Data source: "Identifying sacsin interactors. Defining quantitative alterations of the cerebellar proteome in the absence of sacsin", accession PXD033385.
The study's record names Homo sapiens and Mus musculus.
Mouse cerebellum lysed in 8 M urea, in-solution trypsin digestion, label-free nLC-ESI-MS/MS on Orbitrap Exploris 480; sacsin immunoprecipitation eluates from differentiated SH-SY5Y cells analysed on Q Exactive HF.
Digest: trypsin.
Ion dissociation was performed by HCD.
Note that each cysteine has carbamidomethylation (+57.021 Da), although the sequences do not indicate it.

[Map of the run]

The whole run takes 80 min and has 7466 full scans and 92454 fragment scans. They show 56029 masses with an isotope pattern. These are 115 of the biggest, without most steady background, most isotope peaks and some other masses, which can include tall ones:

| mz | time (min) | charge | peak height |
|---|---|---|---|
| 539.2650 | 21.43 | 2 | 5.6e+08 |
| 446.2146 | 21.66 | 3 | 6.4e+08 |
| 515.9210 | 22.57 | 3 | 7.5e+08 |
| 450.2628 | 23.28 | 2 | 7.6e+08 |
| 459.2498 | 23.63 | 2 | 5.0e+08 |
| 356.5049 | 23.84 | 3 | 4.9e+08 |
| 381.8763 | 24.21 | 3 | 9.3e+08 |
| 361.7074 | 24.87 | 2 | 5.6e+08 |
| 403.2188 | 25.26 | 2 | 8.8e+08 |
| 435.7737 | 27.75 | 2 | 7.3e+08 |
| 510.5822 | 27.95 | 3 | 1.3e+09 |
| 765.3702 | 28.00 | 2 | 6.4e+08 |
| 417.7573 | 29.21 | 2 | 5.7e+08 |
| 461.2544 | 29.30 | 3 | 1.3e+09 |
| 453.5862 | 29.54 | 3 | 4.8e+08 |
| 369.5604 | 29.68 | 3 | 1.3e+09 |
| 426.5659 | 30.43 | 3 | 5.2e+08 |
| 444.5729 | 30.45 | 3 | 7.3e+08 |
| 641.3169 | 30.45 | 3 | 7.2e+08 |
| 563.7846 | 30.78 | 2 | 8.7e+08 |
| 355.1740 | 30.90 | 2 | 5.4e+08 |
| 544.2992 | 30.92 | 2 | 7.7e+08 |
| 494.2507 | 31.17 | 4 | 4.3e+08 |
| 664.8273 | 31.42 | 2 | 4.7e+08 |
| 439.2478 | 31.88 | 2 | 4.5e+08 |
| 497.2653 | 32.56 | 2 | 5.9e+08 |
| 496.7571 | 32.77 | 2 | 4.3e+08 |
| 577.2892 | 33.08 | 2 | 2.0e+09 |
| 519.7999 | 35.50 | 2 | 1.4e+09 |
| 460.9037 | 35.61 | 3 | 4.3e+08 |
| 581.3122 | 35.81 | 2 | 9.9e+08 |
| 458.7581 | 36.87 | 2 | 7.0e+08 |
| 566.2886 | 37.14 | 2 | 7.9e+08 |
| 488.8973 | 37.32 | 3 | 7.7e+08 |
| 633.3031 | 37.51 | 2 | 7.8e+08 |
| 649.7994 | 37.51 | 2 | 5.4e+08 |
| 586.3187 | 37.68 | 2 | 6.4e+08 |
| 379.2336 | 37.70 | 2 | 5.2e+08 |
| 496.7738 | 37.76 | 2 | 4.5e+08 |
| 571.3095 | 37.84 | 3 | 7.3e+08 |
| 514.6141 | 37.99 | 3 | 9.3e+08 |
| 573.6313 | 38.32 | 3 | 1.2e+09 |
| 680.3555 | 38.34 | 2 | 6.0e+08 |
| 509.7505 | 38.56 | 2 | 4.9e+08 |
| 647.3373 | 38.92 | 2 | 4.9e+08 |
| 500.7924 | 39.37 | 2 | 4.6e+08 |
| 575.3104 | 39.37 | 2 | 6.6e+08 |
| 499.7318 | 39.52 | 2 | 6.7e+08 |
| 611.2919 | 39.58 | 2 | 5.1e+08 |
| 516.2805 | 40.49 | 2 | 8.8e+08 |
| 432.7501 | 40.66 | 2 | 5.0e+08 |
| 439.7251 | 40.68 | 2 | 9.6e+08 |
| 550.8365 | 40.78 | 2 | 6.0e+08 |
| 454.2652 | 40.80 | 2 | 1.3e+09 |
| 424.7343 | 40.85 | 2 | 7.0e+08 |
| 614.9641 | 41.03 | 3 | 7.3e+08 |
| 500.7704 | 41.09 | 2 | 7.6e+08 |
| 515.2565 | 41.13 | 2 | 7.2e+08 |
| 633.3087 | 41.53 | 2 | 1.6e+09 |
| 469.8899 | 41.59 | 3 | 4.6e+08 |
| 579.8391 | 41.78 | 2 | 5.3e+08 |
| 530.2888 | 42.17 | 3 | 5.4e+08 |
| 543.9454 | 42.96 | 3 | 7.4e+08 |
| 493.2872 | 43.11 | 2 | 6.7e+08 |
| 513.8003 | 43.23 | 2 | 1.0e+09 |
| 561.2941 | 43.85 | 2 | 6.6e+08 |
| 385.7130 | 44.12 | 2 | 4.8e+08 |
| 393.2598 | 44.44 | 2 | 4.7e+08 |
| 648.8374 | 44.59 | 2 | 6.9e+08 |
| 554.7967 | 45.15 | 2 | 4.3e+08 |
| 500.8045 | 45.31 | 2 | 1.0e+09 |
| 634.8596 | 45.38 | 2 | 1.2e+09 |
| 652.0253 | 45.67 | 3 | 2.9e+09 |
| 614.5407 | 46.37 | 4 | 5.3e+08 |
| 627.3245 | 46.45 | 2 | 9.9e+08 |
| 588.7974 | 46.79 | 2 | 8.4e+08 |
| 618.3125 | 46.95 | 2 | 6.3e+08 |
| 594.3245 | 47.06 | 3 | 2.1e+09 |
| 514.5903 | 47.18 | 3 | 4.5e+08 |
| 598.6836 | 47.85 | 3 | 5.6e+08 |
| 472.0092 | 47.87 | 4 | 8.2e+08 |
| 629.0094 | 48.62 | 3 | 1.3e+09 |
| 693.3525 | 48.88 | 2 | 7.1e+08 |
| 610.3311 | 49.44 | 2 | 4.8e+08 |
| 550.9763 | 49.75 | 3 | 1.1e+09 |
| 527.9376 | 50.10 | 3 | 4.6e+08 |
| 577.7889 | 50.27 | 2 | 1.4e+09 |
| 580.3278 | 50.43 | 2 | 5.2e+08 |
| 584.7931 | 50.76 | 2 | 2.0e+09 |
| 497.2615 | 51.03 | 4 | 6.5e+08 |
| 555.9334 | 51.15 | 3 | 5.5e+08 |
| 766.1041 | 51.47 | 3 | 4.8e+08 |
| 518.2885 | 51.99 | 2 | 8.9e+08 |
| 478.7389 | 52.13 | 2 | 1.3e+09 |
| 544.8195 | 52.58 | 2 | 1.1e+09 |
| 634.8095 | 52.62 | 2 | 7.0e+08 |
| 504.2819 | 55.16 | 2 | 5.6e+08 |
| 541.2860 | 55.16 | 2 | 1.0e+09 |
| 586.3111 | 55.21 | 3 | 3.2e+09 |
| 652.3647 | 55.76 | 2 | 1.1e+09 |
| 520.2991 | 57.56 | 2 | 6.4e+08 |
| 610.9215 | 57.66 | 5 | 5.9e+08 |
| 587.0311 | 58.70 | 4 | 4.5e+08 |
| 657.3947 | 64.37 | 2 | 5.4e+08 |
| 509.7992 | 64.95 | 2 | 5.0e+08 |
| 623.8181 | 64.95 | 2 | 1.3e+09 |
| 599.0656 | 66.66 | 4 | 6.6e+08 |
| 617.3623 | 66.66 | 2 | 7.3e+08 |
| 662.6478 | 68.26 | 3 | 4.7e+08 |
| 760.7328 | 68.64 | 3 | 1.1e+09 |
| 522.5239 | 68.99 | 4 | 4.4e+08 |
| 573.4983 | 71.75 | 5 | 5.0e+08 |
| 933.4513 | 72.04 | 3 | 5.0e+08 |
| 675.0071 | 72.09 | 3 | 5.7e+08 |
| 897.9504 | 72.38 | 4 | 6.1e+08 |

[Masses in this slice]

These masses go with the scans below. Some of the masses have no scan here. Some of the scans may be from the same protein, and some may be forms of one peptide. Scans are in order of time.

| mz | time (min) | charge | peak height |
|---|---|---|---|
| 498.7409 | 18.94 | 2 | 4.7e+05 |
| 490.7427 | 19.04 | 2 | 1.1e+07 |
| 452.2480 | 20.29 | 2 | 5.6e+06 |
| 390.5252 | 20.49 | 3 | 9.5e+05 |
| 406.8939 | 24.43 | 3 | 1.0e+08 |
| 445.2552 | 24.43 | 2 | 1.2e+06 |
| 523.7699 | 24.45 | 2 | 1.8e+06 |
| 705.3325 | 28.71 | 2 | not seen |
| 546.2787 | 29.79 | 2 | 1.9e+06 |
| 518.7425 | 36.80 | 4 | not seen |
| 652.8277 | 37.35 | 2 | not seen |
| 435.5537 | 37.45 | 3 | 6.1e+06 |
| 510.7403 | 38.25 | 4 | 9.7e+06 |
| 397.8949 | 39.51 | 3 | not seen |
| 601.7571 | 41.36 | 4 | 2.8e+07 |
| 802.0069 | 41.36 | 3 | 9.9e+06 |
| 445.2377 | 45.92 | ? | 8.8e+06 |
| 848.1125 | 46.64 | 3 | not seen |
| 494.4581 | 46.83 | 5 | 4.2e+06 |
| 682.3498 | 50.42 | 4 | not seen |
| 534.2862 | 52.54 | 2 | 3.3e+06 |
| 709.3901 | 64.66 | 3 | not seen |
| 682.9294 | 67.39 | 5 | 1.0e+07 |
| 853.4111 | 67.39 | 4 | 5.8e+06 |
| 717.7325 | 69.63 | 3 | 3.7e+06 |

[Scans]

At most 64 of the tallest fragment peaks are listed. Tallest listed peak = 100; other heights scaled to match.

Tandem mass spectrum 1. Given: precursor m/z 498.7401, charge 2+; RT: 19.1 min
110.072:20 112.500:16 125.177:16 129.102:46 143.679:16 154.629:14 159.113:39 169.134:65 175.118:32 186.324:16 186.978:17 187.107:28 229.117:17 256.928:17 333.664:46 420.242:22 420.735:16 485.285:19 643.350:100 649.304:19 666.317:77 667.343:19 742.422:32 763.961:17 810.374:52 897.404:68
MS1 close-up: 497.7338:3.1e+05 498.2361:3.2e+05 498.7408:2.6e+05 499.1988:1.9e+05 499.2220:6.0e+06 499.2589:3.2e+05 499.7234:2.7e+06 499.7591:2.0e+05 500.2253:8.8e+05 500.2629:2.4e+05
What each peak is:
- y1 +R, 175.118
- y6, 666.317
- y6++, 333.664
- y8 +GS, 810.374
- y9 +S, 897.404
- b2 +VS, 187.107
- a2, 159.113
Rank 1: VSGSP[+15.9949]SSGFR
Match confidence: 0.35
Other contenders: none
From: Neurofilament medium polypeptide (Nefm, P08553), if the peptide is right

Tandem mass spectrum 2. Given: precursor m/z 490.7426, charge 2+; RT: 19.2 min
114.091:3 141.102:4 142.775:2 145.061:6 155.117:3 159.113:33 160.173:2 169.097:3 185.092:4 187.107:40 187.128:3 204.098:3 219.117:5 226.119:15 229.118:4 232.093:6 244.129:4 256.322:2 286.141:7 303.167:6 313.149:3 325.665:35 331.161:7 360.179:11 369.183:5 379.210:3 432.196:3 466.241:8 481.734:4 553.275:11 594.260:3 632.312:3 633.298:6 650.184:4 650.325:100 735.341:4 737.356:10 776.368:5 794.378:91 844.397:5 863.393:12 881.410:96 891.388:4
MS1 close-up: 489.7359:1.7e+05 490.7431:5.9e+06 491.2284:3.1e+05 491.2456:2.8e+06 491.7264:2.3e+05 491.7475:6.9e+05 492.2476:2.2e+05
What each peak is:
- y3 +GFR, 379.210
- y4 +S, 466.241
- y5 +S, 553.275
- y6 +P, 650.325
- y6++, 325.665
- y7 +S, 737.356
- y7++, 369.183
- y8 +G, 794.378
- y9 +S, 881.410
- b2 +VS, 187.107
- b3 +G, 244.129
- b4 +S, 331.161
- y6-H2O, 632.312
- y6-NH3, 633.298
- y7-H2O++, 360.179
- y8-H2O, 776.368
- y9-H2O, 863.393
- b2-H2O, 169.097
- b3-H2O, 226.119
- b4-H2O, 313.149
- a2, 159.113
- a4, 303.167
- prec-H2O++, 481.734
- internal-SG, 145.061
- internal-SP, 185.092
- internal-SGS, 232.093
Rank 1: VSGSPSSGFR
Match confidence: 0.99
Other contenders: none
From: Neurofilament medium polypeptide (Nefm, P08553)

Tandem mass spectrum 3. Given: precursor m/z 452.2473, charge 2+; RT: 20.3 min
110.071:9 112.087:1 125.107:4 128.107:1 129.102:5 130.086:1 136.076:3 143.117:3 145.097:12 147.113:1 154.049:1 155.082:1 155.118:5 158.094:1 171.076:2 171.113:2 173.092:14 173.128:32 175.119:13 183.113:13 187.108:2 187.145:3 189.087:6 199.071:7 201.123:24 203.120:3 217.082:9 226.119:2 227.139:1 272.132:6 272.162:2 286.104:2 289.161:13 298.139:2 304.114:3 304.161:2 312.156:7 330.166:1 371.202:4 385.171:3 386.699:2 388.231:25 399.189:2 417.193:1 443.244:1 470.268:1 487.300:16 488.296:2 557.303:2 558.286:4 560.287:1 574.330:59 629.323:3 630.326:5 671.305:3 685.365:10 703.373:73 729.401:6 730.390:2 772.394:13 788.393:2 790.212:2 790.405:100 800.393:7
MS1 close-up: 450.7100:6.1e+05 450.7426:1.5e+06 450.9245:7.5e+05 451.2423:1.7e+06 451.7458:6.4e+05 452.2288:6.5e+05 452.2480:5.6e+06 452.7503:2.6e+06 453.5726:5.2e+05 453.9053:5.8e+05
What each peak is:
- y1 +R, 175.119
- y2 +N, 289.161
- y3 +V, 388.231
- y4 +V, 487.300
- y5 +S, 574.330
- y6 +E, 703.373
- y7 +S, 790.405
- b2 +LS, 201.123
- b3 +E, 330.166
- b4 +S, 417.193
- y1-NH3, 158.094
- y2-NH3, 272.132
- y3-NH3, 371.202
- y4-NH3, 470.268
- y5-NH3, 557.303
- y6-H2O, 685.365
- y7-H2O, 772.394
- y7-H2O++, 386.699
- b2-H2O, 183.113
- b3-H2O, 312.156
- b4-H2O, 399.189
- a2, 173.128
- prec-H2O++, 443.244
- internal-SV, 187.108
- internal-SE-CO, 189.087
- internal-SE-H2O, 199.071
- internal-SE, 217.082
- internal-SES-H2O, 286.104
- internal-SES, 304.114
- imm. R-NH3, 112.087
Rank 1: LSESVVNR
Match confidence: 0.99
Other contenders: none
From: MICOS complex subunit Mic25 (Chchd6, Q91VN4)

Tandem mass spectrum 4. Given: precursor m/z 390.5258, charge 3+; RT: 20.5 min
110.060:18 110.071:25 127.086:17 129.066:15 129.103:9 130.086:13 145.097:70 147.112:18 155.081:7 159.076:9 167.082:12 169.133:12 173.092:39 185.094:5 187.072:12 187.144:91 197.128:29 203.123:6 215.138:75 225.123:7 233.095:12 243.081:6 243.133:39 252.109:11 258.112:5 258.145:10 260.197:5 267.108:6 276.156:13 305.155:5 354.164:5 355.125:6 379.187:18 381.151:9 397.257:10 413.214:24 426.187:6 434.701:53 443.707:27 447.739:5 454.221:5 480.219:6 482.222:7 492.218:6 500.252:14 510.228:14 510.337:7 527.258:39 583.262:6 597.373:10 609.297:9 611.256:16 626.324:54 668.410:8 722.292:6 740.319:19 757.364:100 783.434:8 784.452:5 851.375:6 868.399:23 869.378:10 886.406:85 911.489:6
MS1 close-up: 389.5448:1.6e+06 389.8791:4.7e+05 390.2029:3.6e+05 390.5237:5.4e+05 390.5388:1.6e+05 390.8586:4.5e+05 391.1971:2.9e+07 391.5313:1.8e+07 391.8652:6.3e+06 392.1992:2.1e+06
What each peak is:
- y1 +K, 147.112
- y2 +E, 276.156
- y3 +H, 413.214
- y4 +N, 527.258
- y5 +V, 626.324
- b2 +AT, 173.092
- b7, 757.364
- y1-H2O, 129.103
- y1-NH3, 130.086
- y2-H2O, 258.145
- y4-NH3, 510.228
- y5-NH3, 609.297
- y5-NH3++, 305.155
- b2-H2O, 155.081
- b7-NH3, 740.319
- a2, 145.097
- internal-NHE, 381.151
- internal-VNHE, 480.219
- imm. H, 110.071
Rank 1: ATLE[-18.0106]M[+15.9949]VNHEK
Match confidence: 0.75
Other contenders: AT[-18.0106]LEM[+15.9949]VNHEK, probability 0.10
Localization is not certain.
From: Neurofilament medium polypeptide (Nefm, P08553)

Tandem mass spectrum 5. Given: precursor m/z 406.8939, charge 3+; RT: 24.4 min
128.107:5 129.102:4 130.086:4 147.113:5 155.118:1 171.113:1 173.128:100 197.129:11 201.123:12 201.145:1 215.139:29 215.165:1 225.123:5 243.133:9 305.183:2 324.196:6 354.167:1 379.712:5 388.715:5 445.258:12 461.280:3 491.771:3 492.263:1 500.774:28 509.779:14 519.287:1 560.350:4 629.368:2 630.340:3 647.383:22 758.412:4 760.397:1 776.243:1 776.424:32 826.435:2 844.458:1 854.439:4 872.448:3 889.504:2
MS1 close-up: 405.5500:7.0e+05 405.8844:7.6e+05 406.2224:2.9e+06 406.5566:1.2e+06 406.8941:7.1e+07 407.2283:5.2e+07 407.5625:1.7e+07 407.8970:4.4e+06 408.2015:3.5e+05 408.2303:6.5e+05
What each peak is:
- y1 +K, 147.113
- y3 +GT, 305.183
- y4 +R, 461.280
- y5 +V, 560.350
- y6 +S, 647.383
- y6++, 324.196
- y7 +E, 776.424
- y7++, 388.715
- y8 +L, 889.504
- y8++, 445.258
- y9++ +E, 509.779
- b2 +SI, 201.123
- y1-H2O, 129.102
- y1-NH3, 130.086
- y6-H2O, 629.368
- y7-H2O, 758.412
- y7-H2O++, 379.712
- y9-H2O++, 500.774
- a2, 173.128
- internal-IE-CO, 215.139
- internal-IE-H2O, 225.123
- internal-IE, 243.133
Rank 1: SIELESVRGTK
Match confidence: 0.99
Other contenders: none
From: Neurofilament medium polypeptide (Nefm, P08553)

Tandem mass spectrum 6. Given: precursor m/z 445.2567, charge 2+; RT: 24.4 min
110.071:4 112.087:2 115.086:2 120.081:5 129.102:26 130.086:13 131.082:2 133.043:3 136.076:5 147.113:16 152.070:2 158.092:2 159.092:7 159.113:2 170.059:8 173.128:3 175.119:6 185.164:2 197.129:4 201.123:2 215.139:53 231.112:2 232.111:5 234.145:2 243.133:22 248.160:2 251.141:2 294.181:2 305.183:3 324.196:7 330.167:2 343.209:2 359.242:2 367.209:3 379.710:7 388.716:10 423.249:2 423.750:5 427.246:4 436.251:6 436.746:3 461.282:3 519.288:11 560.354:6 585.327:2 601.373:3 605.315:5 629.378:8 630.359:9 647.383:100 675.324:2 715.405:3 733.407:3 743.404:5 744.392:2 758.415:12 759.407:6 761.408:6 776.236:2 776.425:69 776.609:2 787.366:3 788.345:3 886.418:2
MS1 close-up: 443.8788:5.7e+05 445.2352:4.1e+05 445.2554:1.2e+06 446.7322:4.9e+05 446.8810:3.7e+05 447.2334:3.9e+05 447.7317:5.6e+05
Against scan 5, this peptide measures about 329.16 Da lighter. The two peak together, so the shorter may have broken off the longer in the ion source. Shared peaks include that scan's y1, y3, y4, y5, y6, y6++, y7 and y7++.
What each peak is:
- y1 +K, 147.113
- y2 +T, 248.160
- y3 +G, 305.183
- y4 +R, 461.282
- y5 +V, 560.354
- y6 +S, 647.383
- y6++, 324.196
- y7 +E, 776.425
- y7++, 388.716
- b2 +LE, 243.133
- b3 +S, 330.167
- b7, 743.404
- y1-H2O, 129.102
- y1-NH3, 130.086
- y6-H2O, 629.378
- y6-NH3, 630.359
- y7-H2O, 758.415
- y7-H2O++, 379.710
- a2, 215.139
- a7, 715.405
- prec-H2O++, 436.251
- prec-NH3++, 436.746
- internal-SVR, 343.209
- imm. R-NH3, 112.087
Rank 1: LESVRGTK
Match confidence: 0.99
Other contenders: none
From: Neurofilament medium polypeptide (Nefm, P08553)

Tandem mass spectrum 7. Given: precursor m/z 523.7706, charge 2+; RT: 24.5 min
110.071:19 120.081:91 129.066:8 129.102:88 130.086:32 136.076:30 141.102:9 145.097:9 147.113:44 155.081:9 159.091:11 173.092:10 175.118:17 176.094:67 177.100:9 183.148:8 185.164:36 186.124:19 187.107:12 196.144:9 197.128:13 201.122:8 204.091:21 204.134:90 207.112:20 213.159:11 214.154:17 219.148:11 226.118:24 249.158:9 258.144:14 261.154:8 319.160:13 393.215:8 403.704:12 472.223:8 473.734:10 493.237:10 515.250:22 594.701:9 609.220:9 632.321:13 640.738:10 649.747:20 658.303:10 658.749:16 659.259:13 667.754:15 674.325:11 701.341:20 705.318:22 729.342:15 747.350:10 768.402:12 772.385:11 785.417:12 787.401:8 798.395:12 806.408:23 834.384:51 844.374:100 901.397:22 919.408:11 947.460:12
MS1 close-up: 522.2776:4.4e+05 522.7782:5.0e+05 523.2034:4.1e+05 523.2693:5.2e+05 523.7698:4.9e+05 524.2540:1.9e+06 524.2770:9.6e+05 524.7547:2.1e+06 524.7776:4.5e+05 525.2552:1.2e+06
What each peak is:
- y1 +K, 147.113
- y6, 632.321
- y7 +D, 747.350
- y8 +S, 834.384
- y9 +L, 947.460
- b2 +VL, 213.159
- y1-H2O, 129.102
- y1-NH3, 130.086
- y2-H2O, 258.144
- y7-H2O, 729.342
- a2, 185.164
- prec-NH3++, 515.250
Rank 1: VLSDLGEGEK
Match confidence: 0.99
Other contenders: none
From: Plastin-1 (Pls1, Q3V0K9)

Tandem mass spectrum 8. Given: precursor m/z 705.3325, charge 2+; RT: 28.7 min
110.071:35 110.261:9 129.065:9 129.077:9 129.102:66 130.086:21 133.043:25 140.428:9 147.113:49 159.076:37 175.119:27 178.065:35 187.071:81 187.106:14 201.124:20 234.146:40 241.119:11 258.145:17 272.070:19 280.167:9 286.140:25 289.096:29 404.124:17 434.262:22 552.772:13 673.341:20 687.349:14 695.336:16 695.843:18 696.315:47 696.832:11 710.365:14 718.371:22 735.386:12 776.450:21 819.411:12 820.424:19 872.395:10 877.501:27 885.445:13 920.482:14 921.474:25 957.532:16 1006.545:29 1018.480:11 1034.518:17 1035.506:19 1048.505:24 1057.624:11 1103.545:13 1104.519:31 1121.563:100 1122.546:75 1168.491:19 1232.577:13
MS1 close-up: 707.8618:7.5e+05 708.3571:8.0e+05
What each peak is:
- y1 +K, 147.113
- y4 +SSL, 434.262
- y7 +QTI, 776.450
- y8 +T, 877.501
- y9 +E, 1006.545
- y10 +D, 1121.563
- b2 +CQ, 289.096
- b3 +D, 404.124
- y1-H2O, 129.102
- y1-NH3, 130.086
- y10-NH3++, 552.772
- b2-NH3, 272.070
- a1, 133.043
Rank 1: CQDETQTISSLK
Match confidence: 0.99
Other contenders: none
From: Epidermal growth factor receptor substrate 15-like 1 (Eps15l1, Q60902)

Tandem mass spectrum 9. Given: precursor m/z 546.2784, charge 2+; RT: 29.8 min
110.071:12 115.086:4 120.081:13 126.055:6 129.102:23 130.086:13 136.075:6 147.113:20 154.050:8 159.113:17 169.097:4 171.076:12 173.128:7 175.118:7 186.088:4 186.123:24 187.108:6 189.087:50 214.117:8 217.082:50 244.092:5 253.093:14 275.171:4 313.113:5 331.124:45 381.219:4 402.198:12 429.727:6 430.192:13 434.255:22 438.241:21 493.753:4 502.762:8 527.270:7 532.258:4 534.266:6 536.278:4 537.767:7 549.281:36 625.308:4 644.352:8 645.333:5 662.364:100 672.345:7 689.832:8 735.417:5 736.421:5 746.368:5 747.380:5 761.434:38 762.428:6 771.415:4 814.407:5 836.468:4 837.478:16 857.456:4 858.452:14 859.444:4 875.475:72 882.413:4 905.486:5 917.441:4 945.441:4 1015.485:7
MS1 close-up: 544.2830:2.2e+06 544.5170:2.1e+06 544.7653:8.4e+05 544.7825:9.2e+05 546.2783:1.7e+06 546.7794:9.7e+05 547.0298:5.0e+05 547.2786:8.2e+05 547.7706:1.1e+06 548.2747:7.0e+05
What each peak is:
- y1 +K, 147.113
- y3 +RM, 434.255
- y4 +D, 549.281
- y5 +I, 662.364
- y6 +V, 761.434
- y6++, 381.219
- y7 +N, 875.475
- y7++, 438.241
- y8++ +E, 502.762
- b2 +SE, 217.082
- b3 +N, 331.124
- b4 +V, 430.192
- b7 +IDR, 814.407
- b8 +M, 945.441
- y1-H2O, 129.102
- y1-NH3, 130.086
- y4-NH3, 532.258
- y5-H2O, 644.352
- y5-NH3, 645.333
- y7-NH3, 858.452
- y7-NH3++, 429.727
- y8-H2O++, 493.753
- b3-H2O, 313.113
- a2, 189.087
- a4, 402.198
- prec-NH3++, 537.767
- internal-NV-CO, 186.123
- internal-NV, 214.117
- internal-EN, 244.092
Rank 1: SENVIDRMK
Match confidence: 0.99
Other contenders: none
From: MICOS complex subunit Mic19 (Chchd3, Q9CRB9)

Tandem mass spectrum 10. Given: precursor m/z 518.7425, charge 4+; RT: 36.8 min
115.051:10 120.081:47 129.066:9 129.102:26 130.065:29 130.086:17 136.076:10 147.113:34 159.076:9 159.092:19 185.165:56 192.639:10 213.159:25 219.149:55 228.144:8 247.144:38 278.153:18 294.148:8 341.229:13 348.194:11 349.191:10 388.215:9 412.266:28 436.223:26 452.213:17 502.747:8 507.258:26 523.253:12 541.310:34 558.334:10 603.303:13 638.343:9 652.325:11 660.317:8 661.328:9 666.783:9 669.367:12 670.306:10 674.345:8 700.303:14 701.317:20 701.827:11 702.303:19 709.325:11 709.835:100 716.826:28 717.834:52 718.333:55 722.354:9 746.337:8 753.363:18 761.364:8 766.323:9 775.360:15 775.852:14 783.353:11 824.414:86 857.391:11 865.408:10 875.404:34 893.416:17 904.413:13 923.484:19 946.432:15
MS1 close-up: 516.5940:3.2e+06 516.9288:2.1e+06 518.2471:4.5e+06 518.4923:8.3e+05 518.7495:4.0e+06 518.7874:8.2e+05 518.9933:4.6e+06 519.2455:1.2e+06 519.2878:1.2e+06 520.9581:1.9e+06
What each peak is: nothing assigned
Rank 1: not identified

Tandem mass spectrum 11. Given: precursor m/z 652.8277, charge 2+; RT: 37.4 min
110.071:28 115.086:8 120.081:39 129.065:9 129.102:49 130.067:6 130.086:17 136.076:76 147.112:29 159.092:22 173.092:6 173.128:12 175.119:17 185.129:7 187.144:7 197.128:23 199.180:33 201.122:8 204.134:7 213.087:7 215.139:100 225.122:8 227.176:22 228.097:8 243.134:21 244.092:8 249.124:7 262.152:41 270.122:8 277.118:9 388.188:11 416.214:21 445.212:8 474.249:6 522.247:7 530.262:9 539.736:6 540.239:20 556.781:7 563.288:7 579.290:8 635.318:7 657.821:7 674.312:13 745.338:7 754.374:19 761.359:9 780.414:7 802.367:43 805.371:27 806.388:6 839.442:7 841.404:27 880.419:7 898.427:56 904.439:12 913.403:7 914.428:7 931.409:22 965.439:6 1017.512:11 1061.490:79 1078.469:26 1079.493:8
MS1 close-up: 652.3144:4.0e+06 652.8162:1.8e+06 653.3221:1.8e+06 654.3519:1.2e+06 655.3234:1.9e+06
What each peak is:
- y1 +K, 147.112
- y4 +PGD, 416.214
- y5 +N, 530.262
- y7 +GS, 674.312
- y8 +A, 745.338
- y9 +G, 802.367
- y10 +E, 931.409
- y11 +F, 1078.469
- y11++, 539.736
- b2 +LL, 227.176
- y1-H2O, 129.102
- y1-NH3, 130.086
- y10-H2O, 913.403
- a2, 199.180
- imm. F, 120.081
Rank 1: LLFEGAGSNPGDK
Match confidence: 0.99
Other contenders: none
From: V-type proton ATPase subunit d 1 (Atp6v0d1, P51863)

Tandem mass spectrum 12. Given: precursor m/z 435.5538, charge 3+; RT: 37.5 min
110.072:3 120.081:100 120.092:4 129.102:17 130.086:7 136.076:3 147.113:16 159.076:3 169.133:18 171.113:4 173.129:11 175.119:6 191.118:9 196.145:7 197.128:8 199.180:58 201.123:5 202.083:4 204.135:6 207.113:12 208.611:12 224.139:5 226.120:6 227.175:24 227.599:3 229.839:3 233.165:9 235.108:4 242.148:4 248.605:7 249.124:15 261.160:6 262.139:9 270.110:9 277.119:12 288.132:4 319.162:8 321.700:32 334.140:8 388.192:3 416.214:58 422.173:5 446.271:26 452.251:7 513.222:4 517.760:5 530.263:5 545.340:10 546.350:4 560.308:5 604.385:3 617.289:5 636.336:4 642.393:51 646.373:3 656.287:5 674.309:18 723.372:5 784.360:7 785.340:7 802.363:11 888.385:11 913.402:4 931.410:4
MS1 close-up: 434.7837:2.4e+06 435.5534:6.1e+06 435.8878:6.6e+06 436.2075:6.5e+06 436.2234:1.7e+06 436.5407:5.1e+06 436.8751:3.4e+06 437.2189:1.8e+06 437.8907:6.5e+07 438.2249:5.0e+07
Same neutral mass as scan 11, in a different charge state and at about the same time. Shared peaks include that scan's b2, y1, y4, y7, y9 and y10.
What each peak is:
- y1 +K, 147.113
- y2 +D, 262.139
- y3 +G, 319.162
- y4 +P, 416.214
- y4++, 208.611
- y6 +SN, 617.289
- y7 +G, 674.309
- y9 +GA, 802.363
- y10 +E, 931.410
- b2 +LL, 227.175
- b5 +FEG, 560.308
- y1-H2O, 129.102
- y1-NH3, 130.086
- y9-H2O, 784.360
- y9-NH3, 785.340
- y10-H2O, 913.402
- a2, 199.180
- internal-SN, 202.083
- internal-LF-CO, 233.165
- internal-FE-CO, 249.124
- internal-LF, 261.160
- internal-PGD, 270.110
- internal-FE, 277.119
- internal-FEG, 334.140
- imm. F, 120.081
Rank 1: LLFEGAGSNPGDK
Match confidence: 0.99
Other contenders: none
From: V-type proton ATPase subunit d 1 (Atp6v0d1, P51863)

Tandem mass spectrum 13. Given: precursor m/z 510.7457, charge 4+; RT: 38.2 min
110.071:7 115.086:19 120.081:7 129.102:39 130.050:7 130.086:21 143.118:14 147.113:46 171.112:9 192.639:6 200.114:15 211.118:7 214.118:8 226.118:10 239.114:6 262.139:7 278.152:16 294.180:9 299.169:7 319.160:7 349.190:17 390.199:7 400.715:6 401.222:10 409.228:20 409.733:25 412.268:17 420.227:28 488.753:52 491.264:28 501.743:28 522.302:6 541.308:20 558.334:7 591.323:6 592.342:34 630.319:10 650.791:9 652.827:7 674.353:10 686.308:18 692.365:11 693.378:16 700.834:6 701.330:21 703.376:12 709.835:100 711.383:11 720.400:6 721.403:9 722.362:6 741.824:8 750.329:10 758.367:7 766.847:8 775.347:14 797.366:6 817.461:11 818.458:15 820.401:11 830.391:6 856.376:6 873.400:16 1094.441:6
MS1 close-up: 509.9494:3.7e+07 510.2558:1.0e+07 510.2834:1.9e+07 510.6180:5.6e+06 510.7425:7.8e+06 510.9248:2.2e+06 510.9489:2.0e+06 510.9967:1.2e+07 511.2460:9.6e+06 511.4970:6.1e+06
What each peak is:
- y1 +K, 147.113
- y2 +M, 278.152
- y3 +A, 349.190
- y4 +A, 420.227
- y5 +A, 491.264
- y11++, 650.791
- y12++ +A, 686.308
- y13++ +Q, 750.329
- b4, 412.268
- b5 +E, 541.308
- b12++, 709.835
- y1-H2O, 129.102
- y1-NH3, 130.086
- y13-NH3++, 741.824
- b2-NH3, 211.118
- b12-H2O++, 700.834
- b13-NH3++, 766.847
- b16-NH3++, 873.400
- internal-AAA, 214.118
Rank 1: ARLAEQAERYDDMAAAMK
Match confidence: 0.99
Other contenders: none
From: 14-3-3 protein gamma (Ywhag, P61982)
Probably mixed in: VATHLSTPQGLQFK [z=3] - b2 171.112, y2 294.180, b5 522.302, y5 592.342, y6 720.400, y7 817.461

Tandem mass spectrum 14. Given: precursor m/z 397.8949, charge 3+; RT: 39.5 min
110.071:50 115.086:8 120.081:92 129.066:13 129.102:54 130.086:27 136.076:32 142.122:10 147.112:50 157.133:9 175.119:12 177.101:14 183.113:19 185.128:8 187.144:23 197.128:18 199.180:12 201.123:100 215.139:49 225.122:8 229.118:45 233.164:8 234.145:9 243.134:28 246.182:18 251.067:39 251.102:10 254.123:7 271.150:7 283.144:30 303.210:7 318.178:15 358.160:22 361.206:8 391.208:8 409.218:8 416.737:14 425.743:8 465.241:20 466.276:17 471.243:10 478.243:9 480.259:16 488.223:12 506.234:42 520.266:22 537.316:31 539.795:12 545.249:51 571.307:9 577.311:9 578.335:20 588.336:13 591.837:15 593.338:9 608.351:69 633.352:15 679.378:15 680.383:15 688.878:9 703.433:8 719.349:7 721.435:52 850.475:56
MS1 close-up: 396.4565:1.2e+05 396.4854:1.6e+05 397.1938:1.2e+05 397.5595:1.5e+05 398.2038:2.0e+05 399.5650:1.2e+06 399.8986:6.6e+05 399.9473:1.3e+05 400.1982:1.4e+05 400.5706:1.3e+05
What each peak is:
- y1 +K, 147.112
- y2 +R, 303.210
- y3 +Y, 466.276
- y4 +A, 537.316
- y5 +A, 608.351
- y6 +I, 721.435
- y7 +E, 850.475
- y7++, 425.743
- y9++ +DI, 539.795
- b2 +LD, 229.118
- b4 +IE, 471.243
- y1-H2O, 129.102
- y1-NH3, 130.086
- y7-H2O++, 416.737
- a2, 201.123
- internal-DIE, 358.160
- internal-AYR, 391.208
- imm. Y, 136.076
Rank 1: LDIEIAAYRK
Match confidence: 0.99
Other contenders: none
From: Neurofilament medium polypeptide (Nefm, P08553) (or a close relative)

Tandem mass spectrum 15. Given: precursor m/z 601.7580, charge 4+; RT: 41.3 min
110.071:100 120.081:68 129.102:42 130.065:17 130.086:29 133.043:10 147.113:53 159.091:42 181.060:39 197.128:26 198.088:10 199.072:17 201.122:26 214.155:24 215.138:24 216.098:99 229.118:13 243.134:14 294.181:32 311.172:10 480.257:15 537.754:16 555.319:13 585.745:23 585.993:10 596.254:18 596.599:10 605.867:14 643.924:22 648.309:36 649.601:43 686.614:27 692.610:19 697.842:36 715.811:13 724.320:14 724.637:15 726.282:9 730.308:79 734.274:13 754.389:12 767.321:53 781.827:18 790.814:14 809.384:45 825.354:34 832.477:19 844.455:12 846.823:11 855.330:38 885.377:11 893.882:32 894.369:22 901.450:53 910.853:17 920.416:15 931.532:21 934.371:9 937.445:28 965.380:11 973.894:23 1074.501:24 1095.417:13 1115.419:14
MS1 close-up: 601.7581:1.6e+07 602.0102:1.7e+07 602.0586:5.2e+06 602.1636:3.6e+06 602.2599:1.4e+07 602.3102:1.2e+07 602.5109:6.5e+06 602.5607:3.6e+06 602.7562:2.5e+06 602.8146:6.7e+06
What each peak is:
- y1 +K, 147.113
- y2 +F, 294.181
- y3 +W, 480.257
- y6 +AEE, 809.384
- y7 +Q, 937.445
- y8 +H, 1074.501
- y8++, 537.754
- y11++ +QNM, 724.320
- y12++ +D, 781.827
- y13++ +S, 825.354
- y14++ +H, 893.882
- y14+++, 596.254
- y15++ +C, 973.894
- y15+++, 649.601
- y16+++ +E, 692.610
- y17+++ +L, 730.308
- b2 +SQ, 216.098
- y1-H2O, 129.102
- y1-NH3, 130.086
- y7-NH3, 920.416
- y11-NH3++, 715.811
- y14-NH3++, 885.377
- y15-NH3++, 965.380
- b2-H2O, 198.088
- b2-NH3, 199.072
- b3-H2O, 311.172
- internal-LE-CO, 215.138
- internal-LE, 243.134
- imm. H, 110.071
- imm. F, 120.081
- imm. C(cam), 133.043
- imm. W, 159.091
Rank 1: SQLECHSDQNMHQAEEWFK
Match confidence: 0.99
Other contenders: none
From: Neurofilament medium polypeptide (Nefm, P08553)

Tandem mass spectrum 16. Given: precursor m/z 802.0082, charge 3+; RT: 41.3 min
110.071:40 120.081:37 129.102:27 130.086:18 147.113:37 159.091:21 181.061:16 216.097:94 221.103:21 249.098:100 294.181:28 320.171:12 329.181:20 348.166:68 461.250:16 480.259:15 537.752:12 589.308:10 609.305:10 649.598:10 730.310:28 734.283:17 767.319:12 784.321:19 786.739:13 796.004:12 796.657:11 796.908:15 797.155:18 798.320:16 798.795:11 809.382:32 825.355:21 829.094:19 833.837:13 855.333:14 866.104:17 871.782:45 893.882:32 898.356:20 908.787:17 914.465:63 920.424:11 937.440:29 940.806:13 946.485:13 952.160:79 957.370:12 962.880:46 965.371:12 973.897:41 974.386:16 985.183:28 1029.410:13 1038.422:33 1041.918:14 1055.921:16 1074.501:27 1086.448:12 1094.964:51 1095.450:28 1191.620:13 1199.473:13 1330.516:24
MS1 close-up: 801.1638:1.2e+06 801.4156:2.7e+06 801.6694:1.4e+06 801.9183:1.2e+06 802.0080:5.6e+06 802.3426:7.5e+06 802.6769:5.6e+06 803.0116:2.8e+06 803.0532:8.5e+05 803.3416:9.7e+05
Same neutral mass as scan 15, at another charge and at about the same time. Shared peaks include that scan's y6, y7, y8, y8++, y13++, y14++, y15++ and y17+++.
What each peak is:
- y1 +K, 147.113
- y2 +F, 294.181
- y3 +W, 480.259
- y4 +E, 609.305
- y6 +AE, 809.382
- y7 +Q, 937.440
- y8 +H, 1074.501
- y8++, 537.752
- y13++, 825.355
- y14++ +H, 893.882
- y15++ +C, 973.897
- y16++ +E, 1038.422
- y17++ +L, 1094.964
- y17+++, 730.310
- b2 +SQ, 216.097
- b3 +L, 329.181
- b8, 957.370
- b10 +QN, 1199.473
- b11 +M, 1330.516
- b12++ +H, 734.283
- b13++ +Q, 798.320
- b14++ +A, 833.837
- b15++ +E, 898.356
- b16++ +E, 962.880
- b17++ +W, 1055.921
- y1-H2O, 129.102
- y1-NH3, 130.086
- y16-H2O++, 1029.410
- y17-NH3++, 1086.448
- prec-H2O+++, 796.004
- imm. H, 110.071
- imm. F, 120.081
- imm. W, 159.091
Rank 1: SQLECHSDQNMHQAEEWFK
Match confidence: 0.99
Other contenders: none
From: Neurofilament medium polypeptide (Nefm, P08553)

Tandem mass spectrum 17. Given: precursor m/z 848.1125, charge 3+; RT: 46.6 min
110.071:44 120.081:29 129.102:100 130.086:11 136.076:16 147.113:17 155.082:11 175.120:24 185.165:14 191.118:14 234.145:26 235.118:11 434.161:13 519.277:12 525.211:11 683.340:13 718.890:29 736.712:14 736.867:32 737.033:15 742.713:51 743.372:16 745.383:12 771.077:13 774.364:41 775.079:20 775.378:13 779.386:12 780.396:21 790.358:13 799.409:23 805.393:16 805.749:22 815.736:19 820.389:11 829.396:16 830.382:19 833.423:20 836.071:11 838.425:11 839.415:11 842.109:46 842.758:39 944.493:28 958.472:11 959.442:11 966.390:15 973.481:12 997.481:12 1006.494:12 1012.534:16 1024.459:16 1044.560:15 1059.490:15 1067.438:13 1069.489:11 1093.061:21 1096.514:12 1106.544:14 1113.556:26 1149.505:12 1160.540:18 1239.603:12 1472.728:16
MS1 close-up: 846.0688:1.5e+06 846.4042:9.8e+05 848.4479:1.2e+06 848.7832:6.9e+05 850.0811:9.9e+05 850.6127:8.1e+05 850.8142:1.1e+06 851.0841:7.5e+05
What each peak is:
- y1 +K, 147.113
- y5, 519.277
- y7 +SH, 743.372
- y10 +LSY, 1106.544
- b13++, 718.890
- b18++, 1012.534
- b20++ +SD, 1113.556
- y1-H2O, 129.102
- y1-NH3, 130.086
- prec-H2O+++, 842.109
- imm. H, 110.071
- imm. Y, 136.076
Rank 1: RLLGLRGESPELDLSYSHSDLGK
Match confidence: 0.60
Other contenders: none
From: Myelin-associated glycoprotein (Mag, P20917), if the peptide is right

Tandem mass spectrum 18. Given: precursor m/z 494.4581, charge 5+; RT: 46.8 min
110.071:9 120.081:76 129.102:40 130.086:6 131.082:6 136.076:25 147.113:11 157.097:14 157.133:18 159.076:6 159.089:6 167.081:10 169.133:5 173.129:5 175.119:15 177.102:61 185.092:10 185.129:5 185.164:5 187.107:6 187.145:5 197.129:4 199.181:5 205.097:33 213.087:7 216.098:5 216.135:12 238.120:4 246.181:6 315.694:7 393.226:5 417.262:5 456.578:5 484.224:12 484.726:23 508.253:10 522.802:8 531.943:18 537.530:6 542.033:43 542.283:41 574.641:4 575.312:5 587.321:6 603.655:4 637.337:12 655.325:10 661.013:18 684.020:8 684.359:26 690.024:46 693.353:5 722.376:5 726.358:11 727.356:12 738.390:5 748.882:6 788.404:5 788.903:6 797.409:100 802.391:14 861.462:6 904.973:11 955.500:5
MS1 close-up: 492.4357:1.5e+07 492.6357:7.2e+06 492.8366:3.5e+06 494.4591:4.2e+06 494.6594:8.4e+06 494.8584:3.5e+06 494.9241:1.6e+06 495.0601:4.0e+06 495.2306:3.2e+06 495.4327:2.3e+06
What each peak is:
- y1 +R, 175.119
- y4++ +RWI, 315.694
- y8++, 522.802
- y9++ +E, 587.321
- y11++ +GH, 684.359
- y11+++, 456.578
- y12++ +E, 748.882
- y13++ +P, 797.409
- y13+++, 531.943
- y14++ +K, 861.462
- y14+++, 574.641
- y15++ +S, 904.973
- y15+++, 603.655
- y16++ +T, 955.500
- y16+++, 637.337
- y17+++ +A, 661.013
- y18+++ +S, 690.024
- y19+++ +P, 722.376
- b2 +GF, 205.097
- y13-H2O++, 788.404
- y13-NH3++, 788.903
- b11-H2O++, 542.283
- a2, 177.102
- internal-SA-CO, 131.082
- internal-PS-CO, 157.097
- internal-SA, 159.076
- internal-PS-H2O, 167.081
- internal-VP-CO, 169.133
- internal-PS, 185.092
- internal-VP, 197.129
- internal-SK, 216.135
- imm. H, 110.071
- imm. F, 120.081
- imm. W, 159.089
Rank 1: GFVPSATSKPEGHESLVDRWIR
Match confidence: 0.99
Other contenders: none
From: Valine--tRNA ligase (Vars1, Q9Z1Q9)

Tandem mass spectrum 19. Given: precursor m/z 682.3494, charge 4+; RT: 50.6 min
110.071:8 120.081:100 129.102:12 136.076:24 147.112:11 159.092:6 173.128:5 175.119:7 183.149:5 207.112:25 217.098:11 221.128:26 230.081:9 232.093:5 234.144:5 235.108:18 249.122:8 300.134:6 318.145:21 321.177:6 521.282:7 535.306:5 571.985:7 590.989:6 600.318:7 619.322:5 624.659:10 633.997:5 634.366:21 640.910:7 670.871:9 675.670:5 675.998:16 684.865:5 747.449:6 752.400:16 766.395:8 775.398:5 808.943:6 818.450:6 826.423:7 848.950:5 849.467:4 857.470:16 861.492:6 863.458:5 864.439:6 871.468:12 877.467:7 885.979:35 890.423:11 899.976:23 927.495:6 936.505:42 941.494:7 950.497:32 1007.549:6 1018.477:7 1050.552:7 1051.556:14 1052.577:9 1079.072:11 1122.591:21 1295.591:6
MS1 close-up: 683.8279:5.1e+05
What each peak is:
- y1 +K, 147.112
- y2 +S, 234.144
- y3 +S, 321.177
- y5 +TI, 535.306
- y6 +V, 634.366
- y8 +PS, 818.450
- y12++, 670.871
- y13++ +Y, 752.400
- y14++ +L, 808.943
- y15++ +P, 857.470
- y15+++, 571.985
- y16++ +G, 885.979
- y16+++, 590.989
- y17++ +T, 936.505
- y17+++, 624.659
- y19++ +S[+27.9949]I, 1050.552
- y20++ +G, 1079.072
- y21++ +S, 1122.591
- b2 +FS, 235.108
- y1-H2O, 129.102
- y15-NH3++, 848.950
- y16-NH3++, 877.467
- y17-H2O++, 927.495
- b2-H2O, 217.098
- b3-H2O, 318.145
- a2, 207.112
- internal-TF-CO, 221.128
- internal-TF, 249.122
- imm. H, 110.071
- imm. F, 120.081
- imm. Y, 136.076
Rank 1: FSTFSGS[+27.9949]ITGPLYTHRQPSVTISSK
Match confidence: 0.65
Other contenders: FSTFSGSIT[+27.9949]GPLYTHRQPSVTISSK, probability 0.15
Localization is not certain.
From: Neurofilament medium polypeptide (Nefm, P08553), if the peptide is right

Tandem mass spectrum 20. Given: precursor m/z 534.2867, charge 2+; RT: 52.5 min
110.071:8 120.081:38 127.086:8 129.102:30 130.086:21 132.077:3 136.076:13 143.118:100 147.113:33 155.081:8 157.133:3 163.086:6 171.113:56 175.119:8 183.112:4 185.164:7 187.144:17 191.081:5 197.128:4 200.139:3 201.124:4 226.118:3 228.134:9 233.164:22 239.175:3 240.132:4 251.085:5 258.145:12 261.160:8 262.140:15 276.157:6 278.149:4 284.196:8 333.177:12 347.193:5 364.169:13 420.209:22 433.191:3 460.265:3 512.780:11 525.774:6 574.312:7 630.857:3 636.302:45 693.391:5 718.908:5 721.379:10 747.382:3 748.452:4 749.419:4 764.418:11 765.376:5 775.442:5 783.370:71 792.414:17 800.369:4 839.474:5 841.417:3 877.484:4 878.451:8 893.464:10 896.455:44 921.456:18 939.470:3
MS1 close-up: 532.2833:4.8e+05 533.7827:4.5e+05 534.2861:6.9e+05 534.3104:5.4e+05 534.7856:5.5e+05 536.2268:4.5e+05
What each peak is:
- y1 +K, 147.113
- y2 +E, 276.157
- y3 +A, 347.193
- y6 +RNF, 764.418
- y7 +I, 877.484
- b1 +[+43.0058]-F, 191.081
- b3 +IR, 460.265
- b4 +N, 574.312
- b5 +F, 721.379
- b6 +A, 792.414
- b7 +E, 921.456
- y1-H2O, 129.102
- y1-NH3, 130.086
- y2-H2O, 258.145
- y6-NH3, 747.382
- a1, 163.086
- a7, 893.464
- prec-NH3++, 525.774
- imm. F, 120.081
Rank 1: [+43.0058]-FIRNFAEK
Match confidence: 0.85
Other contenders: none
From: ATP synthase F(0) complex subunit g, mitochondrial (Atp5mg, Q9CPQ8)

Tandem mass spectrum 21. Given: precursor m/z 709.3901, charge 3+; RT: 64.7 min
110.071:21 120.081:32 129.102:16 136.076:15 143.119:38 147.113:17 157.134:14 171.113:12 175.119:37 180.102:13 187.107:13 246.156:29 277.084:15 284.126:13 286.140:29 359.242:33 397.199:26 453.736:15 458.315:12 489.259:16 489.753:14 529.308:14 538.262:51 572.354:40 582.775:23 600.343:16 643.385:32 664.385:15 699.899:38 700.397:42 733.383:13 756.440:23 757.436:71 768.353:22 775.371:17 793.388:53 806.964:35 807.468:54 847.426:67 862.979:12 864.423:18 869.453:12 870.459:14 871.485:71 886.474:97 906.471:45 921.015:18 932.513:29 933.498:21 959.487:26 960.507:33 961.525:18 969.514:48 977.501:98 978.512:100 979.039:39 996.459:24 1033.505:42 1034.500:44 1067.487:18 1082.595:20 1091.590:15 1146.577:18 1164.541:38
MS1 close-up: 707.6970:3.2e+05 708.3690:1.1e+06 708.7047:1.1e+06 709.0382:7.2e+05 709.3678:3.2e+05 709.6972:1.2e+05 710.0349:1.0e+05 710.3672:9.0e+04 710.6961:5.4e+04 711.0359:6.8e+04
What each peak is:
- y1 +R, 175.119
- y2 +A, 246.156
- y11++, 664.385
- y12++ +A, 699.899
- y13++ +I, 756.440
- y14++ +T, 806.964
- y15++ +E, 871.485
- y16++ +V, 921.015
- b2 +GI, 171.113
- b3 +D, 286.140
- y15-NH3++, 862.979
- a2, 143.119
- imm. Y, 136.076
- y12++ isotope, 700.397
- y14++ isotope, 807.468
Rank 1: GIDVETIAEVYPIRVQPAR
Match confidence: 0.99
Other contenders: none
From: Phosphorylase b kinase regulatory subunit alpha, skeletal muscle isoform (Phka1, P18826)
Probably mixed in: CRLFVGNLPADITEDEFK [z=3] - y1 147.113, b6 733.383, b7 847.426, b8 960.507, y8 996.459, y9 1067.487, y10 1164.541

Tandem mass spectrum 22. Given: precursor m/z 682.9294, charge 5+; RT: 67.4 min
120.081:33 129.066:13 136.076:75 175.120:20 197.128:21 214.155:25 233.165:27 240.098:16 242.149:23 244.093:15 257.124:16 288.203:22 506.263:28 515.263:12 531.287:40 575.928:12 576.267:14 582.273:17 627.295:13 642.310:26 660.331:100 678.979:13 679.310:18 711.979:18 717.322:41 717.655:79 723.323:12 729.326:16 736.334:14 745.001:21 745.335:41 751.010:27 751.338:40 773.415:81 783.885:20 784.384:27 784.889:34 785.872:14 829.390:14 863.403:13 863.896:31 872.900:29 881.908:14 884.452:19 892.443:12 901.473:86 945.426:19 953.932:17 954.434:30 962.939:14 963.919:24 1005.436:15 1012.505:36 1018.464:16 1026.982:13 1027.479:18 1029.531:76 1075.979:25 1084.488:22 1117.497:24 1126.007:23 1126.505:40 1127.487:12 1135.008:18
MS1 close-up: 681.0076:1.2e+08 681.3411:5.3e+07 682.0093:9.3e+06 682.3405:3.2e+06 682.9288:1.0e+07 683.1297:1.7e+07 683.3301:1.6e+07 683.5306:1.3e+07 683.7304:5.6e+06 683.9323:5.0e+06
What each peak is:
- y1 +R, 175.120
- y2 +L, 288.203
- y4 +NE, 531.287
- y5 +E, 660.331
- y6 +L, 773.415
- y7 +Q, 901.473
- y8 +Q, 1029.531
- y8++, 515.263
- b2 +QL, 242.149
- b16++, 962.939
- b17++ +Q, 1026.982
- b18++ +D, 1084.488
- b18+++, 723.323
- b19++ +T, 1135.008
- y7-NH3, 884.452
- y8-NH3, 1012.505
- y8-H2O++, 506.263
- b12-NH3++, 729.326
- b13-NH3++, 785.872
- b14-NH3++, 829.390
- b15-NH3++, 872.900
- b16-H2O++, 953.932
- b17-NH3++, 1018.464
- b18-NH3++, 1075.979
- b19-H2O++, 1126.007
- b19-NH3++, 1126.505
- a2, 214.155
- internal-QD, 244.093
- internal-QQ, 257.124
- imm. Y, 136.076
- b16-H2O++ isotope, 954.434
- b17++ isotope, 1027.479
Rank 1: QLSDIEERHNHDLSSYQDTIQQLENELR
Match confidence: 0.90
Other contenders: none
From: Neurofilament medium polypeptide (Nefm, P08553)

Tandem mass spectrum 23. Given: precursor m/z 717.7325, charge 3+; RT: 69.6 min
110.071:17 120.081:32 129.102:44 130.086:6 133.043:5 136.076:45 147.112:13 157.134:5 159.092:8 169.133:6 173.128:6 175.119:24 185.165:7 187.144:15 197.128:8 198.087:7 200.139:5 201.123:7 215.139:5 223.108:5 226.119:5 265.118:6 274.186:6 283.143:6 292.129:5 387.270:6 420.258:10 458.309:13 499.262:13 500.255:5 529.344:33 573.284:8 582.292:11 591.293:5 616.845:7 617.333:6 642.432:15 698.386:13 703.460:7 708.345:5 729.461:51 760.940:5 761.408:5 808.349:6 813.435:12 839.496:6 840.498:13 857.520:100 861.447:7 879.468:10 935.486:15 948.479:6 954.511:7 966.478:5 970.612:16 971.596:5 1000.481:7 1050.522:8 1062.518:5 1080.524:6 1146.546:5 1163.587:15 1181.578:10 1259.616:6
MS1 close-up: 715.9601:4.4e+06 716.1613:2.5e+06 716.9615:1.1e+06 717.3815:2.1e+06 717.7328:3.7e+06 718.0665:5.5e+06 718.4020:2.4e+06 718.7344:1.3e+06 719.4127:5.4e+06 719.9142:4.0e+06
What each peak is:
- y1 +R, 175.119
- y2 +V, 274.186
- y3 +I, 387.270
- y4 +A, 458.309
- y5 +A, 529.344
- y6 +L, 642.432
- y7 +S, 729.461
- y8 +Q, 857.520
- y9 +I, 970.612
- b5, 617.333
- b7 +VY, 879.468
- b8 +S, 966.478
- b9 +N, 1080.524
- b10 +T, 1181.578
- b10++, 591.293
- y8-H2O, 839.496
- y8-NH3, 840.498
- y8-H2O++, 420.258
- b4-H2O, 500.255
- b6-H2O, 698.386
- b7-H2O, 861.447
- b8-H2O, 948.479
- b9-H2O, 1062.518
- b10-H2O, 1163.587
- b10-H2O++, 582.292
- a2, 265.118
- internal-PV-CO, 169.133
- internal-SL-CO, 173.128
- internal-TI-CO, 187.144
- internal-PV, 197.128
- internal-SL, 201.123
- internal-TI, 215.139
- imm. Y, 136.076
Rank 1: Q[+0.9840]YKPVVYSNTIQSLAAIVR
Match confidence: 0.85
Other contenders: QYKPVVYSN[+0.9840]TIQSLAAIVR, probability 0.10
Localization is not certain.
From: Guanine nucleotide-binding protein G(o) subunit alpha (Gnao1, P18872)

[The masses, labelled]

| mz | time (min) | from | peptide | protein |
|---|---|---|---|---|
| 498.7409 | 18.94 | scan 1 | VSGSP[+15.9949]SSGFR (only a guess) | Nefm, if the peptide is right |
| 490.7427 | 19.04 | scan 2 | VSGSPSSGFR | Nefm |
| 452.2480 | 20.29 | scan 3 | LSESVVNR | Chchd6 |
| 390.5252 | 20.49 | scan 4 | ATLE[-18.0106]M[+15.9949]VNHEK (site uncertain) | Nefm |
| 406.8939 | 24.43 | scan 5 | SIELESVRGTK | Nefm |
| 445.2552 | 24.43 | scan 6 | LESVRGTK | Nefm |
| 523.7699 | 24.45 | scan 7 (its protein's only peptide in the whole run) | VLSDLGEGEK | Pls1 (rests on one peptide) |
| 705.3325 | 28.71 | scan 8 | CQDETQTISSLK | Eps15l1 |
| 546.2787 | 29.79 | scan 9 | SENVIDRMK | Chchd3 |
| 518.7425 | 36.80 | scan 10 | not assigned | - |
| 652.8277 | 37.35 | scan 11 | LLFEGAGSNPGDK | Atp6v0d1 |
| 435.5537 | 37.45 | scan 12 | LLFEGAGSNPGDK | Atp6v0d1 |
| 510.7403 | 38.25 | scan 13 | ARLAEQAERYDDMAAAMK | Ywhag |
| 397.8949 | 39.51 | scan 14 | LDIEIAAYRK | Nefm (or a close relative) |
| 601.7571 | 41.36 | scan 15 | SQLECHSDQNMHQAEEWFK | Nefm |
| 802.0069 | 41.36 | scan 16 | SQLECHSDQNMHQAEEWFK | Nefm |
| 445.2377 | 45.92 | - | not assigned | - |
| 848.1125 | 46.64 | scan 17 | RLLGLRGESPELDLSYSHSDLGK (uncertain) | Mag, if the peptide is right |
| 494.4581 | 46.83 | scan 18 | GFVPSATSKPEGHESLVDRWIR | Vars1 |
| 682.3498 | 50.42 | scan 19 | FSTFSGS[+27.9949]ITGPLYTHRQPSVTISSK (uncertain) | Nefm, if the peptide is right |
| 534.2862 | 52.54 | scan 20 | [+43.0058]-FIRNFAEK | Atp5mg |
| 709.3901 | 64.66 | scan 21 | GIDVETIAEVYPIRVQPAR | Phka1 |
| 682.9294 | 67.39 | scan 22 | QLSDIEERHNHDLSSYQDTIQQLENELR | Nefm |
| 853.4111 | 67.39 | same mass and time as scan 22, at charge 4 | QLSDIEERHNHDLSSYQDTIQQLENELR | Nefm |
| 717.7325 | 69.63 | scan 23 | Q[+0.9840]YKPVVYSNTIQSLAAIVR (site uncertain) | Gnao1 |

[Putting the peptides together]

- Scans 2, 4, 5, 6, 14, 15, 16 and 22: 7 peptides of Neurofilament medium polypeptide (Nefm, P08553). These scans cover residues 27-36, 157-166, 273-291, 326-336, 342-369 and 392-401 of its 848 residues. 1 of the peptides could also come from a close relative. Scans 1 and 19 may belong here too.